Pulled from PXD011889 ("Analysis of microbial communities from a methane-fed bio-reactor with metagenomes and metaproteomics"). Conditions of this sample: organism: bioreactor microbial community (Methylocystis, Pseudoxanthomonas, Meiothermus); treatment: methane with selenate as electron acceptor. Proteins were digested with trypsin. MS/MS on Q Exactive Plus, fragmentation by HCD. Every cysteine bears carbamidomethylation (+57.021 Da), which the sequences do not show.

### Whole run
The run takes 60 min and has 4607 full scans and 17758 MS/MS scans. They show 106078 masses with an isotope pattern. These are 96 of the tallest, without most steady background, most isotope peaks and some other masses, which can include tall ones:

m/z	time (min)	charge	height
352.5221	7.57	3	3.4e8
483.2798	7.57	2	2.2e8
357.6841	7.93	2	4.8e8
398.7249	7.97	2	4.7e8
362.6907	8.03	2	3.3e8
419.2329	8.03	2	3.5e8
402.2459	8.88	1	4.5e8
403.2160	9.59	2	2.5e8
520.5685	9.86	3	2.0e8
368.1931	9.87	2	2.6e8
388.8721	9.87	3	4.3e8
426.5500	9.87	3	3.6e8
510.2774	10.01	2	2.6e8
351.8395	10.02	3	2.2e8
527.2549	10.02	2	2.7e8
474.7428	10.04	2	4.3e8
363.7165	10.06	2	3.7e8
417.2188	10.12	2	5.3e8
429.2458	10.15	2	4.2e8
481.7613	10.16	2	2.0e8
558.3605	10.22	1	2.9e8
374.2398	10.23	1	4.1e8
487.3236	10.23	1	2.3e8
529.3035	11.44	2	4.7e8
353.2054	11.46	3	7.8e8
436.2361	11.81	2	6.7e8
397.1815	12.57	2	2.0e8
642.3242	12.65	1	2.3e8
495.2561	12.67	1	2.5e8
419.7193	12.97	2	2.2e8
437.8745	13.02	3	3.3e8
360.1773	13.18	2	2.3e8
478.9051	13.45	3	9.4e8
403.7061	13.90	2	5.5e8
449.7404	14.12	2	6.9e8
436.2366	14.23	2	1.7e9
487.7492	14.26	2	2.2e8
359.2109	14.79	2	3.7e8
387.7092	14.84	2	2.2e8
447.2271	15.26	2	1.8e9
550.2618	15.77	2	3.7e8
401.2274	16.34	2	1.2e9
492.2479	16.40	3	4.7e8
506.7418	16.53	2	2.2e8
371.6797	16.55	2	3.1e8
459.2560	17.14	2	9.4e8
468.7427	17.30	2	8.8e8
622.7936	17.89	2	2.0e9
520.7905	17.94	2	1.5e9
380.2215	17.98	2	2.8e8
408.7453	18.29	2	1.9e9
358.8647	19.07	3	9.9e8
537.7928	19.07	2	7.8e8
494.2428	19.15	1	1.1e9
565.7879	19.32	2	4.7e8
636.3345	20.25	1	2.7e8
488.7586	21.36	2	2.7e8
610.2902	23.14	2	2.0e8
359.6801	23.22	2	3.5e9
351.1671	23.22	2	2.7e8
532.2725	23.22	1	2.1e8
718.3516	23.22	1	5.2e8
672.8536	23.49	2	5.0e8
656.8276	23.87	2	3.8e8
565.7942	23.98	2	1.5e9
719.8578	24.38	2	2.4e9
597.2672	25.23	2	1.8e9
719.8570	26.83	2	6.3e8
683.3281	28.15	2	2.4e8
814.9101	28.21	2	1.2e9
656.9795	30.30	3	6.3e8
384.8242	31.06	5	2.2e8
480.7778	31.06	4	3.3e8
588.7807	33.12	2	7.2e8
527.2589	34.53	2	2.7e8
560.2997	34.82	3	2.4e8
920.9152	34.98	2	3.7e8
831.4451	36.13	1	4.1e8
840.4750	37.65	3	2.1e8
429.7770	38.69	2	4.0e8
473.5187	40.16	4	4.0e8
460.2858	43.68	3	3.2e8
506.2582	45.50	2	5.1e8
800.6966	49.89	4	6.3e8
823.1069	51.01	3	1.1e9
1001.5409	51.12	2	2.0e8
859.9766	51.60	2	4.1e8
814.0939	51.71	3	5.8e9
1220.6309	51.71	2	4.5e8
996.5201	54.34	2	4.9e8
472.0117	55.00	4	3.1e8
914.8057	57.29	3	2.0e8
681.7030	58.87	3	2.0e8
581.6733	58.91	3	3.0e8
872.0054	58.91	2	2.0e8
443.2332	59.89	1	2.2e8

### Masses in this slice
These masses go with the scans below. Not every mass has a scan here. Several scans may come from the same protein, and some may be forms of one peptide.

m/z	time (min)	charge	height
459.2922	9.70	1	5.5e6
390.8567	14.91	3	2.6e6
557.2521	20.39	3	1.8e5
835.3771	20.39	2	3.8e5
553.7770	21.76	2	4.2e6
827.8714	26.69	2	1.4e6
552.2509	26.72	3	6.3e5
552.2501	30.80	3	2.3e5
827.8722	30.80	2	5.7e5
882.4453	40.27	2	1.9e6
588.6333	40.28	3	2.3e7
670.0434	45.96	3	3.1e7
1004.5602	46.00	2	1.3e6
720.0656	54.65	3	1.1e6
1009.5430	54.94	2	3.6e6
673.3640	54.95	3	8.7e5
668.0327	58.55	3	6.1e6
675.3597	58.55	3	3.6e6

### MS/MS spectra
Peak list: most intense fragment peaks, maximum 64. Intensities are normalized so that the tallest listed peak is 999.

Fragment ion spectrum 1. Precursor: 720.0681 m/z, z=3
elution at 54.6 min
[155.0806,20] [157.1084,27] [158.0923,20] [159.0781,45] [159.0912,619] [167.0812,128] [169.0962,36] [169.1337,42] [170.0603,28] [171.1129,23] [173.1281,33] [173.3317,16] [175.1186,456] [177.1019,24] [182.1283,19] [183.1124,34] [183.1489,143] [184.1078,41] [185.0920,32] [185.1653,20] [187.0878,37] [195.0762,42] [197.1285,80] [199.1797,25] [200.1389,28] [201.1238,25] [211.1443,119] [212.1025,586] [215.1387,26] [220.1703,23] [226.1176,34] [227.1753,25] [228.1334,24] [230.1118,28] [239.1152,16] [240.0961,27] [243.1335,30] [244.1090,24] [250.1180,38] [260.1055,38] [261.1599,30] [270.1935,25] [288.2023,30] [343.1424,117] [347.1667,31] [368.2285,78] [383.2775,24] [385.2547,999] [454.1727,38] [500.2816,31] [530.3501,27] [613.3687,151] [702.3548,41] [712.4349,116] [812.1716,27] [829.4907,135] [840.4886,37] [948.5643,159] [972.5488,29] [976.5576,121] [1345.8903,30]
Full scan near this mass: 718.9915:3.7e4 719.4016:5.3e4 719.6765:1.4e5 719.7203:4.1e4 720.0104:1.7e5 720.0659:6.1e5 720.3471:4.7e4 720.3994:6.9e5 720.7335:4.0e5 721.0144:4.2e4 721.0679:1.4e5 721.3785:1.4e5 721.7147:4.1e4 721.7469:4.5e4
Marked peaks:
m/z 175.1186: y1
m/z 288.2023: y2
m/z 385.2547: y3
m/z 500.2816: y4
m/z 613.3687: y5
m/z 712.4349: y6
m/z 840.4886: y7
m/z 270.1935: b2
m/z 383.2775: b3
m/z 530.3501: b4
m/z 829.4907: b7
m/z 976.5576: b8
m/z 157.1084: y1-H2O
m/z 158.0923: y1-NH3
m/z 368.2285: y3-NH3
m/z 948.5643: a8
m/z 183.1489: int. PL-CO
m/z 184.1078: int. PN-CO
m/z 199.1797: int. IL-CO
m/z 200.1389: int. QV-CO
m/z 211.1443: int. PL
m/z 212.1025: int. PN
m/z 215.1387: int. LE-CO
m/z 227.1753: int. IL
m/z 228.1334: int. QV
m/z 243.1335: int. LE
m/z 260.1055: int. MQ
m/z 261.1599: int. LF
m/z 343.1424: int. PNM
Best candidate: RILFLEGFPNMQVLDPLR [almost certain, 99%]
From: Bacterioferritin (bfr, A0A3G8M880, Methylocystis rosea)

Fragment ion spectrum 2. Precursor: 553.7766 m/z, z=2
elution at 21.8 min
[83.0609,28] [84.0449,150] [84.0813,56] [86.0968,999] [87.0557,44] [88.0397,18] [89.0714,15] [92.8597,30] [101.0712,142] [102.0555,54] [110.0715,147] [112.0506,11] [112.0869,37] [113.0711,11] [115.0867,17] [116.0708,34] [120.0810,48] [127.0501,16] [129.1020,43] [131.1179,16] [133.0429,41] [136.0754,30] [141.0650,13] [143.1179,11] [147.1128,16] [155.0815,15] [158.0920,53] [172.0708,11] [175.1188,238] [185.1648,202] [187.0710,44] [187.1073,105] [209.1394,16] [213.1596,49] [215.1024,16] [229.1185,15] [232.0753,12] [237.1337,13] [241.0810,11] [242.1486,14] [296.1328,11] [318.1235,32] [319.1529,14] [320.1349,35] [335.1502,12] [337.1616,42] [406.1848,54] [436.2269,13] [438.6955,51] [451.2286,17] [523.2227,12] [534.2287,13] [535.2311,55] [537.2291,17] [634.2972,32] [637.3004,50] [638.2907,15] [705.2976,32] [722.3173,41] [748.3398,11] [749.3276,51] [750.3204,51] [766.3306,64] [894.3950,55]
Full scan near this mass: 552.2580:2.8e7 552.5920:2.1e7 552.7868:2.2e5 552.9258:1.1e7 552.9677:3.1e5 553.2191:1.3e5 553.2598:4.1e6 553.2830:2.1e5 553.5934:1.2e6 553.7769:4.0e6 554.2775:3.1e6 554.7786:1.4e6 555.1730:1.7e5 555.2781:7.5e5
Marked peaks:
m/z 175.1188: y1
m/z 451.2286: y3
m/z 637.3004: y5
m/z 319.1529: y5++
m/z 766.3306: y6
m/z 894.3950: y7
m/z 213.1596: b2
m/z 158.0920: y1-NH3
m/z 438.6955: y7-H2O++
m/z 185.1648: a2
m/z 187.0710: int. EG
m/z 242.1486: int. LQ
m/z 84.0449: imm. E-H2O
m/z 86.0968: imm. L/I
m/z 101.0712: imm. Q
m/z 102.0555: imm. E
m/z 112.0869: imm. R-NH3
m/z 120.0810: imm. F
Best candidate: VLQEGEFER [about even, 50%]
From: Nif-specific regulatory protein (nifA, A0A9W6LSY4, Methylocystis echinoides), if the peptide is right

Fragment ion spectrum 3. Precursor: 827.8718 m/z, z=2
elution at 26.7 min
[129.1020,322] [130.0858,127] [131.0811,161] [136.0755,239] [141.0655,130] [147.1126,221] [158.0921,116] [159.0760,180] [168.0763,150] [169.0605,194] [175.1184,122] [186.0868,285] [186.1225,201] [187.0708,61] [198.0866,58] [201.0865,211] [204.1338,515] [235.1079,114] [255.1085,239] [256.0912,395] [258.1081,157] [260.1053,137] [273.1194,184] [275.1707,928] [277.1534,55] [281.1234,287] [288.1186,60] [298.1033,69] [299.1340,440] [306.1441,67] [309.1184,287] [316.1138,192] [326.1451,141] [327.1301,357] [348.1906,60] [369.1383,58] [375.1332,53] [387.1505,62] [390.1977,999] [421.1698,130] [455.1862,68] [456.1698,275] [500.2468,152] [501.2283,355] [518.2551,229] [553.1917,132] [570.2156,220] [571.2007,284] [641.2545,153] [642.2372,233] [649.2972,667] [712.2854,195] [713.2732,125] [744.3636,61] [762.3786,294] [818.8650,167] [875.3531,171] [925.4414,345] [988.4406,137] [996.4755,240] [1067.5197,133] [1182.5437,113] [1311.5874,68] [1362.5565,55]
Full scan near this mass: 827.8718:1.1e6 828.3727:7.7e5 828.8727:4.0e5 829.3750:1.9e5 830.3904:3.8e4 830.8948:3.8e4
Marked peaks:
m/z 147.1126: y1
m/z 204.1338: y2
m/z 275.1707: y3
m/z 390.1977: y4
m/z 518.2551: y5
m/z 649.2972: y6
m/z 762.3786: y7
m/z 925.4414: y8
m/z 996.4755: y9
m/z 1067.5197: y10
m/z 1182.5437: y11
m/z 1311.5874: y12
m/z 186.0868: b2
m/z 273.1194: b3
m/z 129.1020: y1-H2O
m/z 130.0858: y1-NH3
m/z 186.1225: y2-H2O
m/z 501.2283: y5-NH3
m/z 168.0763: b2-H2O
m/z 169.0605: b2-NH3
m/z 255.1085: b3-H2O
m/z 256.0912: b3-NH3
m/z 326.1451: b4-H2O
m/z 327.1301: b4-NH3
m/z 455.1862: b5-H2O
m/z 456.1698: b5-NH3
m/z 570.2156: b6-H2O
m/z 571.2007: b6-NH3
m/z 641.2545: b7-H2O
m/z 642.2372: b7-NH3
m/z 712.2854: b8-H2O
m/z 713.2732: b8-NH3
m/z 875.3531: b9-H2O
m/z 988.4406: b10-H2O
m/z 1362.5565: b13-H2O
m/z 158.0921: a2
m/z 818.8650: precursor-H2O++
m/z 131.0811: int. SA-CO
m/z 141.0655: int. SA-H2O
m/z 159.0760: int. SA
m/z 187.0708: int. DA
m/z 201.0865: int. AE
m/z 235.1079: int. AY
m/z 258.1081: int. DAA
m/z 260.1053: int. MQ
m/z 277.1534: int. YI
m/z 288.1186: int. SAE
m/z 298.1033: int. AED-H2O
m/z 306.1441: int. AAY
m/z 316.1138: int. AED
m/z 348.1906: int. AYI
m/z 375.1332: int. MQN(+0.98)
m/z 387.1505: int. AEDA
m/z 421.1698: int. DAAY
m/z 136.0755: imm. Y
Best candidate: QGSAEDAAYIMQN(+0.98)AGK [almost certain, 99%]
From: NAD(P) transhydrogenase subunit beta (F7D13_11045, A0ABX6EJF4, Methylocystis rosea)

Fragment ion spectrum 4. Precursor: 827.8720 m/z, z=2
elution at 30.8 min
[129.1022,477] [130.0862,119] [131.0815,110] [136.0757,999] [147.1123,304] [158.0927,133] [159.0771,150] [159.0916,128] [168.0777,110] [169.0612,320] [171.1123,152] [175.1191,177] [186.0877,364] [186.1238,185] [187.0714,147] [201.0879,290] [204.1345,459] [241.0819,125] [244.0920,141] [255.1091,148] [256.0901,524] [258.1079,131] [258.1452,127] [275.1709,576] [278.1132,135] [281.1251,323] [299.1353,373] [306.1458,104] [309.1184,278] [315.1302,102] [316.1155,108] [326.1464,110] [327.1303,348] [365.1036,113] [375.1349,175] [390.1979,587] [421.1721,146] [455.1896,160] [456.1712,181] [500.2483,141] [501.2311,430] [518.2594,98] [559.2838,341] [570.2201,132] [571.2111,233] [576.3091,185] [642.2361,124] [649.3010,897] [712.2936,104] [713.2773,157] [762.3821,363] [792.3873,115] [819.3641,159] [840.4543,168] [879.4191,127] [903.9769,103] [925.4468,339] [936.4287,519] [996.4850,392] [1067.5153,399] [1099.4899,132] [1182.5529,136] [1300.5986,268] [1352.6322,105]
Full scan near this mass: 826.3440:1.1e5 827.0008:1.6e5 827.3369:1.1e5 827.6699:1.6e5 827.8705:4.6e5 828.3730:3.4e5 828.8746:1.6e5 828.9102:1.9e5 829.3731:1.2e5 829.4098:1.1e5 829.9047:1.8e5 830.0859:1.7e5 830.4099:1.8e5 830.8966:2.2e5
Same precursor as scan 3, but 4 min later. The peaks in common include that scan's y4, y5, y6, y7, y8, y9, y10 and y11.
Marked peaks:
m/z 147.1123: y1
m/z 204.1345: y2
m/z 275.1709: y3
m/z 390.1979: y4
m/z 518.2594: y5
m/z 649.3010: y6
m/z 762.3821: y7
m/z 925.4468: y8
m/z 996.4850: y9
m/z 1067.5153: y10
m/z 1182.5529: y11
m/z 186.0877: b2
m/z 129.1022: y1-H2O
m/z 130.0862: y1-NH3
m/z 186.1238: y2-H2O
m/z 258.1452: y3-NH3
m/z 501.2311: y5-NH3
m/z 168.0777: b2-H2O
m/z 169.0612: b2-NH3
m/z 255.1091: b3-H2O
m/z 256.0901: b3-NH3
m/z 326.1464: b4-H2O
m/z 327.1303: b4-NH3
m/z 455.1896: b5-H2O
m/z 456.1712: b5-NH3
m/z 570.2201: b6-H2O
m/z 642.2361: b7-NH3
m/z 712.2936: b8-H2O
m/z 713.2773: b8-NH3
m/z 158.0927: a2
m/z 819.3641: precursor-NH3++
m/z 131.0815: int. SA-CO
m/z 159.0771: int. SA
m/z 187.0714: int. DA
m/z 201.0879: int. AE
m/z 244.0920: int. QN(+0.98)
m/z 258.1079: int. DAA
m/z 306.1458: int. AAY
m/z 315.1302: int. QN(+0.98)A
m/z 316.1155: int. AED
m/z 375.1349: int. MQN(+0.98)
m/z 421.1721: int. DAAY
m/z 136.0757: imm. Y
Best candidate: QGSAEDAAYIMQN(+0.98)AGK [almost certain, 99%]
From: NAD(P) transhydrogenase subunit beta (F7D13_11045, A0ABX6EJF4, Methylocystis rosea)

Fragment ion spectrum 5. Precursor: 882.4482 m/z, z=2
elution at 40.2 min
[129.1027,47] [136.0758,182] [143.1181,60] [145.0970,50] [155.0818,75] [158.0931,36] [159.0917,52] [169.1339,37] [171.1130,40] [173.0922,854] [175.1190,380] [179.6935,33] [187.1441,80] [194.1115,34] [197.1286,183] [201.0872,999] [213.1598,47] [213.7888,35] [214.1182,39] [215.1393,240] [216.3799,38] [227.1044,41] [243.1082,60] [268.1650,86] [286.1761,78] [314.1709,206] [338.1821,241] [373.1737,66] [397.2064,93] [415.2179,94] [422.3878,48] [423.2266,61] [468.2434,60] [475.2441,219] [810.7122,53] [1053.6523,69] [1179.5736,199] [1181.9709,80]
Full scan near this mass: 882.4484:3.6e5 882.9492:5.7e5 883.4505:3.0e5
Marked peaks:
m/z 175.1190: y1
m/z 338.1821: y2
m/z 475.2441: y3
m/z 1179.5736: y8
m/z 201.0872: b2
m/z 314.1709: b3
m/z 415.2179: b4
m/z 158.0931: y1-NH3
m/z 397.2064: b4-H2O
m/z 468.2434: b5-H2O
m/z 173.0922: a2
m/z 286.1761: a3
m/z 143.1181: int. AV-CO
m/z 171.1130: int. AV
m/z 187.1441: int. LT-CO
m/z 197.1286: int. LT-H2O
m/z 214.1182: int. VN
m/z 215.1393: int. LT
m/z 243.1082: int. NQ
m/z 136.0758: imm. Y
m/z 159.0917: imm. W
Best candidate: AELTAVNQYWLHYR [almost certain, 99%]
From: Bacterioferritin (bfr, A0A3G8M880, Methylocystis rosea)

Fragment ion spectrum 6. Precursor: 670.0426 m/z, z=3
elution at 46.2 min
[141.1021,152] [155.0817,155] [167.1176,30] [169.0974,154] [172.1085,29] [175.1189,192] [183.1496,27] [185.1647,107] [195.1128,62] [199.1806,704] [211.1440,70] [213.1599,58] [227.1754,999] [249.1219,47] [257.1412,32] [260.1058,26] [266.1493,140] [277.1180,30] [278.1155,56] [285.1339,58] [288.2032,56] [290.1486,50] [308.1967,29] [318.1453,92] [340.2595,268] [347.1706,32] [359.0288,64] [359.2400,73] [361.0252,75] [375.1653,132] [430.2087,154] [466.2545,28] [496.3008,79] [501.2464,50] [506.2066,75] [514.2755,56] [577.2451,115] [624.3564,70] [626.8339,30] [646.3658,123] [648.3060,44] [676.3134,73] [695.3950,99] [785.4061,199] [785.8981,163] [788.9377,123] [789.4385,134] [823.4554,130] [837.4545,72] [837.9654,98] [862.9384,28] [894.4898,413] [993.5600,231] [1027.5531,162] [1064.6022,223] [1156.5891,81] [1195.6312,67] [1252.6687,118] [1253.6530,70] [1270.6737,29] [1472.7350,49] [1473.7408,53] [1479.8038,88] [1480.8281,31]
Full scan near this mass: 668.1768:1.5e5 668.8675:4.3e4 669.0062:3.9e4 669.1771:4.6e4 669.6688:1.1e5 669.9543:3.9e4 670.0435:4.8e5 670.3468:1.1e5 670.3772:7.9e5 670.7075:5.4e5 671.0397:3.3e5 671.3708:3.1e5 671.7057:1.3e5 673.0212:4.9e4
Marked peaks:
m/z 175.1189: y1
m/z 288.2032: y2
m/z 359.2400: y3
m/z 496.3008: y4
m/z 624.3564: y5
m/z 695.3950: y6
m/z 823.4554: y7
m/z 894.4898: y8
m/z 993.5600: y9
m/z 1064.6022: y10
m/z 1195.6312: y11
m/z 1252.6687: y12
m/z 626.8339: y12++
m/z 1472.7350: y14
m/z 785.4061: y15++
m/z 227.1754: b2
m/z 340.2595: b3
m/z 199.1806: a2
m/z 155.0817: int. PG
m/z 185.1647: int. IV-CO
m/z 213.1599: int. IV
m/z 260.1058: int. GMA
m/z 278.1155: int. GYG
m/z 318.1453: int. PGY
m/z 375.1653: int. PGYG
m/z 506.2066: int. PGYGM
m/z 577.2451: int. PGYGMA
m/z 1473.7408: y14 M+1
Best candidate: IIIVPGYGMAVAQAQHALR [almost certain, 99%]
From: NAD(P) transhydrogenase subunit beta (F7D13_11045, A0ABX6EJF4, Methylocystis rosea)

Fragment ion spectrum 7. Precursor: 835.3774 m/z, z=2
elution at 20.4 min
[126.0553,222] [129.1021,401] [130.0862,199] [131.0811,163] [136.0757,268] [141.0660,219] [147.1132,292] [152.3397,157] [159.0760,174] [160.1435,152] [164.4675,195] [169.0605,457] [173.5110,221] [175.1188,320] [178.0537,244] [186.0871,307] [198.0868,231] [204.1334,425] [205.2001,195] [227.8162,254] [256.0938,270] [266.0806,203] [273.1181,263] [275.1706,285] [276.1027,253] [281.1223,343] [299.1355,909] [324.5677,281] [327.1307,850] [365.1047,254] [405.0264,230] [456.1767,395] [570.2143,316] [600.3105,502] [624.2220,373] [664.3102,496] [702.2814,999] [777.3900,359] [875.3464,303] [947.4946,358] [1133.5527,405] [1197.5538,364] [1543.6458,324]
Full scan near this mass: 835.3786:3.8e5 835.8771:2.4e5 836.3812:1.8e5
Relative to scan 4, the neutral mass is about 15.01 Da heavier. Recurring here: that scan's b2, y1, y2 and y3. Moved by the same mass: scan 4's y6 to 664.3102, y7 to 777.3900, y11 to 1197.5538.
Marked peaks:
m/z 147.1132: y1
m/z 204.1334: y2
m/z 275.1706: y3
m/z 664.3102: y6
m/z 777.3900: y7
m/z 1197.5538: y11
m/z 186.0871: b2
m/z 273.1181: b3
m/z 129.1021: y1-H2O
m/z 130.0862: y1-NH3
m/z 600.3105: y6-CH4SO
m/z 947.4946: y9-CH4SO
m/z 1133.5527: y11-CH4SO
m/z 169.0605: b2-NH3
m/z 256.0938: b3-NH3
m/z 327.1307: b4-NH3
m/z 456.1767: b5-NH3
m/z 570.2143: b6-H2O
m/z 875.3464: b9-H2O
m/z 131.0811: int. SA-CO
m/z 141.0660: int. SA-H2O
m/z 159.0760: int. SA
m/z 276.1027: int. M(+15.99)Q
m/z 136.0757: imm. Y
Best candidate: QGSAEDAAYIM(+15.99)QNAGK [almost certain, 99%]
From: NAD(P) transhydrogenase subunit beta (F7D13_11045, A0ABX6EJF4, Methylocystis rosea)

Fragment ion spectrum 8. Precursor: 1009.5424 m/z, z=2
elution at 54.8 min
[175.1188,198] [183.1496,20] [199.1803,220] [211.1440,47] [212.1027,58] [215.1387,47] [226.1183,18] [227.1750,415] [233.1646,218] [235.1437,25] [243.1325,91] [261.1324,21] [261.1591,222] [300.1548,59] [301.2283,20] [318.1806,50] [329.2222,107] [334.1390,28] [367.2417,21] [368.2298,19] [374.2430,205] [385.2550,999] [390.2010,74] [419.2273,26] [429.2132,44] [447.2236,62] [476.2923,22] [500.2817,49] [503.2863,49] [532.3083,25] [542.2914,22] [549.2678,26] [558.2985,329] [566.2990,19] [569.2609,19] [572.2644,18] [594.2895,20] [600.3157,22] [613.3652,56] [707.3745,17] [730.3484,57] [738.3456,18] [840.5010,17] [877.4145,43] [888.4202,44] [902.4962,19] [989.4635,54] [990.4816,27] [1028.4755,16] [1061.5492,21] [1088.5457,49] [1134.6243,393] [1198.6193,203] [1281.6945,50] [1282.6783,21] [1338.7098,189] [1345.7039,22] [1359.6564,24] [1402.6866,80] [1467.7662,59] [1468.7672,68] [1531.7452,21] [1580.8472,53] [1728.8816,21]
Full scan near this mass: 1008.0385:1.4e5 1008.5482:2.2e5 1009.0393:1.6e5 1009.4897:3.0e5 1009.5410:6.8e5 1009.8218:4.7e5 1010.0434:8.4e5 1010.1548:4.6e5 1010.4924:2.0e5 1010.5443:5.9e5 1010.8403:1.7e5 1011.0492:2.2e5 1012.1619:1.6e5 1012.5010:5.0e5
Compared with scan 1, this peptide measures about 140.11 Da lighter. The peaks in common include scan 1's y1, y3, y4 and y5.
Marked peaks:
m/z 175.1188: y1
m/z 385.2550: y3
m/z 500.2817: y4
m/z 613.3652: y5
m/z 1198.6193: y10
m/z 1531.7452: y13
m/z 227.1750: b2
m/z 374.2430: b3
m/z 367.2417: y3-H2O
m/z 368.2298: y3-NH3
m/z 1134.6243: y10-CH4SO
m/z 1281.6945: y11-CH4SO
m/z 1338.7098: y12-CH4SO
m/z 1580.8472: y14-CH4SO
m/z 199.1803: a2
m/z 183.1496: int. PL-CO
m/z 211.1440: int. PL
m/z 212.1027: int. PN
m/z 215.1387: int. LE-CO
m/z 233.1646: int. LF-CO
m/z 243.1325: int. LE
m/z 261.1591: int. LF
m/z 300.1548: int. LEG
m/z 334.1390: int. EGF
m/z 390.2010: int. FLE
m/z 447.2236: int. FLEG
m/z 503.2863: int. LFLE
Best candidate: ILFLEGFPNM(+15.99)QVLDPLR [almost certain, 99%]
From: Bacterioferritin (bfr, A0A3G8M880, Methylocystis rosea)

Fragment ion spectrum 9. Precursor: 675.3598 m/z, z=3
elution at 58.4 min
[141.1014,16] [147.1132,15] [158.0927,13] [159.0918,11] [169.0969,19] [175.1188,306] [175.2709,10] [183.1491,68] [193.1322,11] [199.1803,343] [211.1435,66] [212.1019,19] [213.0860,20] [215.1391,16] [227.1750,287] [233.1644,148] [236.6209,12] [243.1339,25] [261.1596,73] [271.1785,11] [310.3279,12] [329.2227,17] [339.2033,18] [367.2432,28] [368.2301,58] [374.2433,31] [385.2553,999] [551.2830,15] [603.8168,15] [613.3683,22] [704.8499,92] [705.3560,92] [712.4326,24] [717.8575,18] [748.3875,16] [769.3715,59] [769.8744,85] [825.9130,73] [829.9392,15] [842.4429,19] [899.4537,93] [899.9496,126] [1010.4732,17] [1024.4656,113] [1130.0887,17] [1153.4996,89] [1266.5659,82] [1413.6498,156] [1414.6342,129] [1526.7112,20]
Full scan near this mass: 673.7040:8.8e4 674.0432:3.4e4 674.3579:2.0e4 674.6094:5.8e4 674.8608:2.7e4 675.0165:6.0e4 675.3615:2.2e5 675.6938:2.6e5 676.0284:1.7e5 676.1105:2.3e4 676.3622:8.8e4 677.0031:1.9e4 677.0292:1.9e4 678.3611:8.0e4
Compared with scan 8, the neutral mass is about 5.99 Da heavier. The peaks in common include scan 8's b2, b3, y1, y3 and y5.
Marked peaks:
m/z 175.1188: y1
m/z 385.2553: y3
m/z 193.1322: y3++
m/z 613.3683: y5
m/z 712.4326: y6
m/z 769.3715: y13++
m/z 825.9130: y14++
m/z 899.4537: y15++
m/z 227.1750: b2
m/z 374.2433: b3
m/z 842.4429: b7
m/z 158.0927: y1-NH3
m/z 271.1785: y2-NH3
m/z 367.2432: y3-H2O
m/z 368.2301: y3-NH3
m/z 199.1803: a2
m/z 183.1491: int. PL-CO
m/z 211.1435: int. PL
m/z 212.1019: int. PN
m/z 213.0860: int. DP
m/z 233.1644: int. LF-CO
m/z 261.1596: int. LF
m/z 769.8744: y13++ M+1
m/z 899.9496: y15++ M+1
Best candidate: ILFLEGFPNMQVLDPLR and a sodium ion in place of a proton (+21.982 Da), position not fixed by the fragments [highly likely, 90%]
From: Bacterioferritin (bfr, A0A3G8M880, Methylocystis rosea)

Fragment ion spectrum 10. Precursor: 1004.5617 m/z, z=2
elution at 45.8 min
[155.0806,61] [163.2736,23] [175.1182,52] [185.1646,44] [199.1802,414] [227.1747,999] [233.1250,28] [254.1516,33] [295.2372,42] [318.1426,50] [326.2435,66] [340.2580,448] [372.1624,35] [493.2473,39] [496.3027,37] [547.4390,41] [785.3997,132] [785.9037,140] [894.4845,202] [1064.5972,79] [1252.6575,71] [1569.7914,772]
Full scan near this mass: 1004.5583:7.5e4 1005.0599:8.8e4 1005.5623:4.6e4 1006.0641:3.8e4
Same neutral mass as scan 6, in a different charge state and at about the same time. Shared peaks include scan 6's b2, b3, y1, y4, y8, y10, y12 and y15++.
Marked peaks:
m/z 175.1182: y1
m/z 496.3027: y4
m/z 894.4845: y8
m/z 1064.5972: y10
m/z 1252.6575: y12
m/z 1569.7914: y15
m/z 785.3997: y15++
m/z 227.1747: b2
m/z 340.2580: b3
m/z 199.1802: a2
m/z 155.0806: int. PG
m/z 254.1516: int. VPG
m/z 318.1426: int. PGY
m/z 326.2435: int. IIV
m/z 785.9037: y15++ M+1
Best candidate: IIIVPGYGMAVAQAQHALR [highly likely, 90%]
From: NAD(P) transhydrogenase subunit beta (F7D13_11045, A0ABX6EJF4, Methylocystis rosea)

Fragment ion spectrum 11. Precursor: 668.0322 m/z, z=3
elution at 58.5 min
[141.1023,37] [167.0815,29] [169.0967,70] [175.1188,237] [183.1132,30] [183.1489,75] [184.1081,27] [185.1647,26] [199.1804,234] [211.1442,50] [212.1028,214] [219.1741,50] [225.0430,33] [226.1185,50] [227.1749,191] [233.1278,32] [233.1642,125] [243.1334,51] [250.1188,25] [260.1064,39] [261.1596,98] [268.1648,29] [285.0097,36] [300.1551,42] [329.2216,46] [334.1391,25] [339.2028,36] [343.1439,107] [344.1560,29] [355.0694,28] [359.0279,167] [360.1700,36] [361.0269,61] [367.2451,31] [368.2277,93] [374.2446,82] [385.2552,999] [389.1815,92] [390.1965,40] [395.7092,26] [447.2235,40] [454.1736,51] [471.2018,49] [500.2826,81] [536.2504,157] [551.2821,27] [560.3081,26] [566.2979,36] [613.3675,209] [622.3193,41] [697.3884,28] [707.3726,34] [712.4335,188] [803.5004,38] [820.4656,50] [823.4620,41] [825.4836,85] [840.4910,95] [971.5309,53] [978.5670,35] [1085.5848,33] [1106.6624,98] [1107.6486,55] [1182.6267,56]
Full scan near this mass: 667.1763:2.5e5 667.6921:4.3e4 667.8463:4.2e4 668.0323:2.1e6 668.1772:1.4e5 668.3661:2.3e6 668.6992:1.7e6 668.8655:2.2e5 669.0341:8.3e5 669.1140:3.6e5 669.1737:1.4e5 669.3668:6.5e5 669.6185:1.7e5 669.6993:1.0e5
Relative to scan 8, this peptide measures about 16.00 Da lighter. Recurring here: that scan's b2, b3, y1, y3, y4 and y5. Moved by the same mass: scan 8's y10 to 1182.6267.
Marked peaks:
m/z 175.1188: y1
m/z 385.2552: y3
m/z 500.2826: y4
m/z 613.3675: y5
m/z 712.4335: y6
m/z 840.4910: y7
m/z 971.5309: y8
m/z 1085.5848: y9
m/z 1182.6267: y10
m/z 227.1749: b2
m/z 374.2446: b3
m/z 820.4656: b7
m/z 367.2451: y3-H2O
m/z 368.2277: y3-NH3
m/z 823.4620: y7-NH3
m/z 199.1804: a2
m/z 183.1489: int. PL-CO
m/z 184.1081: int. PN-CO
m/z 211.1442: int. PL
m/z 212.1028: int. PN
m/z 233.1642: int. LF-CO
m/z 243.1334: int. LE
m/z 260.1064: int. MQ
m/z 261.1596: int. LF
m/z 300.1551: int. LEG
m/z 334.1391: int. EGF
m/z 343.1439: int. PNM
m/z 447.2235: int. FLEG
m/z 471.2018: int. PNMQ
Best candidate: ILFLEGFPNMQVLDPLR [almost certain, 99%]
From: Bacterioferritin (bfr, A0A3G8M880, Methylocystis rosea)

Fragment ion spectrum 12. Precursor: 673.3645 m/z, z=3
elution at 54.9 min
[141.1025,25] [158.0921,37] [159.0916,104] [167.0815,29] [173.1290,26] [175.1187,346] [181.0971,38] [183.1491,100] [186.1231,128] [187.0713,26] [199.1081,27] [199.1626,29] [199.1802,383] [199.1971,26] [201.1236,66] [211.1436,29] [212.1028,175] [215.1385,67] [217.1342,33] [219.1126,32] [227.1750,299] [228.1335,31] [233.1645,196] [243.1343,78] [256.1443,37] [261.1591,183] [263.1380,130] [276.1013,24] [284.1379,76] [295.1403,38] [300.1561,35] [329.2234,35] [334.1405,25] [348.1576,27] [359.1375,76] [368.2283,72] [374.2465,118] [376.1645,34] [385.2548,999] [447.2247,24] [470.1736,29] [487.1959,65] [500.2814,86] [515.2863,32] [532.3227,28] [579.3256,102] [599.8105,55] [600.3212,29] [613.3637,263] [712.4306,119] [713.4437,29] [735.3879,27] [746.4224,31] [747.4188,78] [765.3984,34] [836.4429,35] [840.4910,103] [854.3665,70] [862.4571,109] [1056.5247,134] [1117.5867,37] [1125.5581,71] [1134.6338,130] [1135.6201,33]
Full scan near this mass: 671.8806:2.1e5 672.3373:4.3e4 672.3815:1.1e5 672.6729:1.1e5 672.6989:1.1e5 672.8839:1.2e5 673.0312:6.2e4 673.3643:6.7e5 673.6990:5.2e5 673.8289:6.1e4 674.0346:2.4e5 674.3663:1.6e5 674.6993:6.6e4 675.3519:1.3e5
The same neutral mass as scan 8, at another charge and at about the same time. Recurring here: that scan's b2, b3, y1, y3, y4 and y5.
Marked peaks:
m/z 175.1187: y1
m/z 385.2548: y3
m/z 500.2814: y4
m/z 613.3637: y5
m/z 712.4306: y6
m/z 840.4910: y7
m/z 599.8105: y10++
m/z 227.1750: b2
m/z 374.2465: b3
m/z 158.0921: y1-NH3
m/z 368.2283: y3-NH3
m/z 199.1802: a2
m/z 183.1491: int. PL-CO
m/z 187.0713: int. EG
m/z 211.1436: int. PL
m/z 212.1028: int. PN
m/z 215.1385: int. LE-CO
m/z 228.1335: int. QV
m/z 233.1645: int. LF-CO
m/z 243.1343: int. LE
m/z 261.1591: int. LF
m/z 276.1013: int. M(+15.99)Q
m/z 300.1561: int. LEG
m/z 334.1405: int. EGF
m/z 359.1375: int. PNM(+15.99)
m/z 447.2247: int. FLEG
m/z 487.1959: int. PNM(+15.99)Q
Best candidate: ILFLEGFPNM(+15.99)QVLDPLR [almost certain, 99%]
From: Bacterioferritin (bfr, A0A3G8M880, Methylocystis rosea)

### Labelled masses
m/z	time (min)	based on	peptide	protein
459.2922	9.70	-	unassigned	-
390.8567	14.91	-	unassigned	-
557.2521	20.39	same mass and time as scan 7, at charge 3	QGSAEDAAYIM(+15.99)QNAGK	NAD(P) transhydrogenase subunit beta (A0ABX6EJF4)
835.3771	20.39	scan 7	QGSAEDAAYIM(+15.99)QNAGK	NAD(P) transhydrogenase subunit beta (A0ABX6EJF4)
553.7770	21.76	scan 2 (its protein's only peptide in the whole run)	VLQEGEFER (uncertain)	nifA, if the peptide is right (rests on one peptide)
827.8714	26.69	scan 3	QGSAEDAAYIMQN(+0.98)AGK	NAD(P) transhydrogenase subunit beta (A0ABX6EJF4)
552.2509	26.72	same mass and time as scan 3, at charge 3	QGSAEDAAYIMQN(+0.98)AGK	NAD(P) transhydrogenase subunit beta (A0ABX6EJF4)
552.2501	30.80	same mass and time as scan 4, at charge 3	QGSAEDAAYIMQN(+0.98)AGK	NAD(P) transhydrogenase subunit beta (A0ABX6EJF4)
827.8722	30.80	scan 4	QGSAEDAAYIMQN(+0.98)AGK	NAD(P) transhydrogenase subunit beta (A0ABX6EJF4)
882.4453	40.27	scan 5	AELTAVNQYWLHYR	bfr
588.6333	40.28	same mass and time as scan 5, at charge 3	AELTAVNQYWLHYR	bfr
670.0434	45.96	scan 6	IIIVPGYGMAVAQAQHALR	NAD(P) transhydrogenase subunit beta (A0ABX6EJF4)
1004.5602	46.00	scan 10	IIIVPGYGMAVAQAQHALR	NAD(P) transhydrogenase subunit beta (A0ABX6EJF4)
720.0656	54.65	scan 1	RILFLEGFPNMQVLDPLR	bfr
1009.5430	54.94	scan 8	ILFLEGFPNM(+15.99)QVLDPLR	bfr
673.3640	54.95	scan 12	ILFLEGFPNM(+15.99)QVLDPLR	bfr
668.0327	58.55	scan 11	ILFLEGFPNMQVLDPLR	bfr
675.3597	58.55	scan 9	ILFLEGFPNMQVLDPLR plus a sodium ion in place of a proton (+21.982 Da), site not determined	bfr

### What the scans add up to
- Scans 1, 5, 8, 9, 11 and 12: 3 peptides of Bacterioferritin (bfr, A0A3G8M880, Methylocystis rosea). These scans cover residues 17-30 and 61-78 of its 160 residues.
- Scans 3, 4, 6, 7 and 10: 2 peptides of NAD(P) transhydrogenase subunit beta (F7D13_11045, A0ABX6EJF4, Methylocystis rosea). These scans cover residues 294-328 of its 465 residues.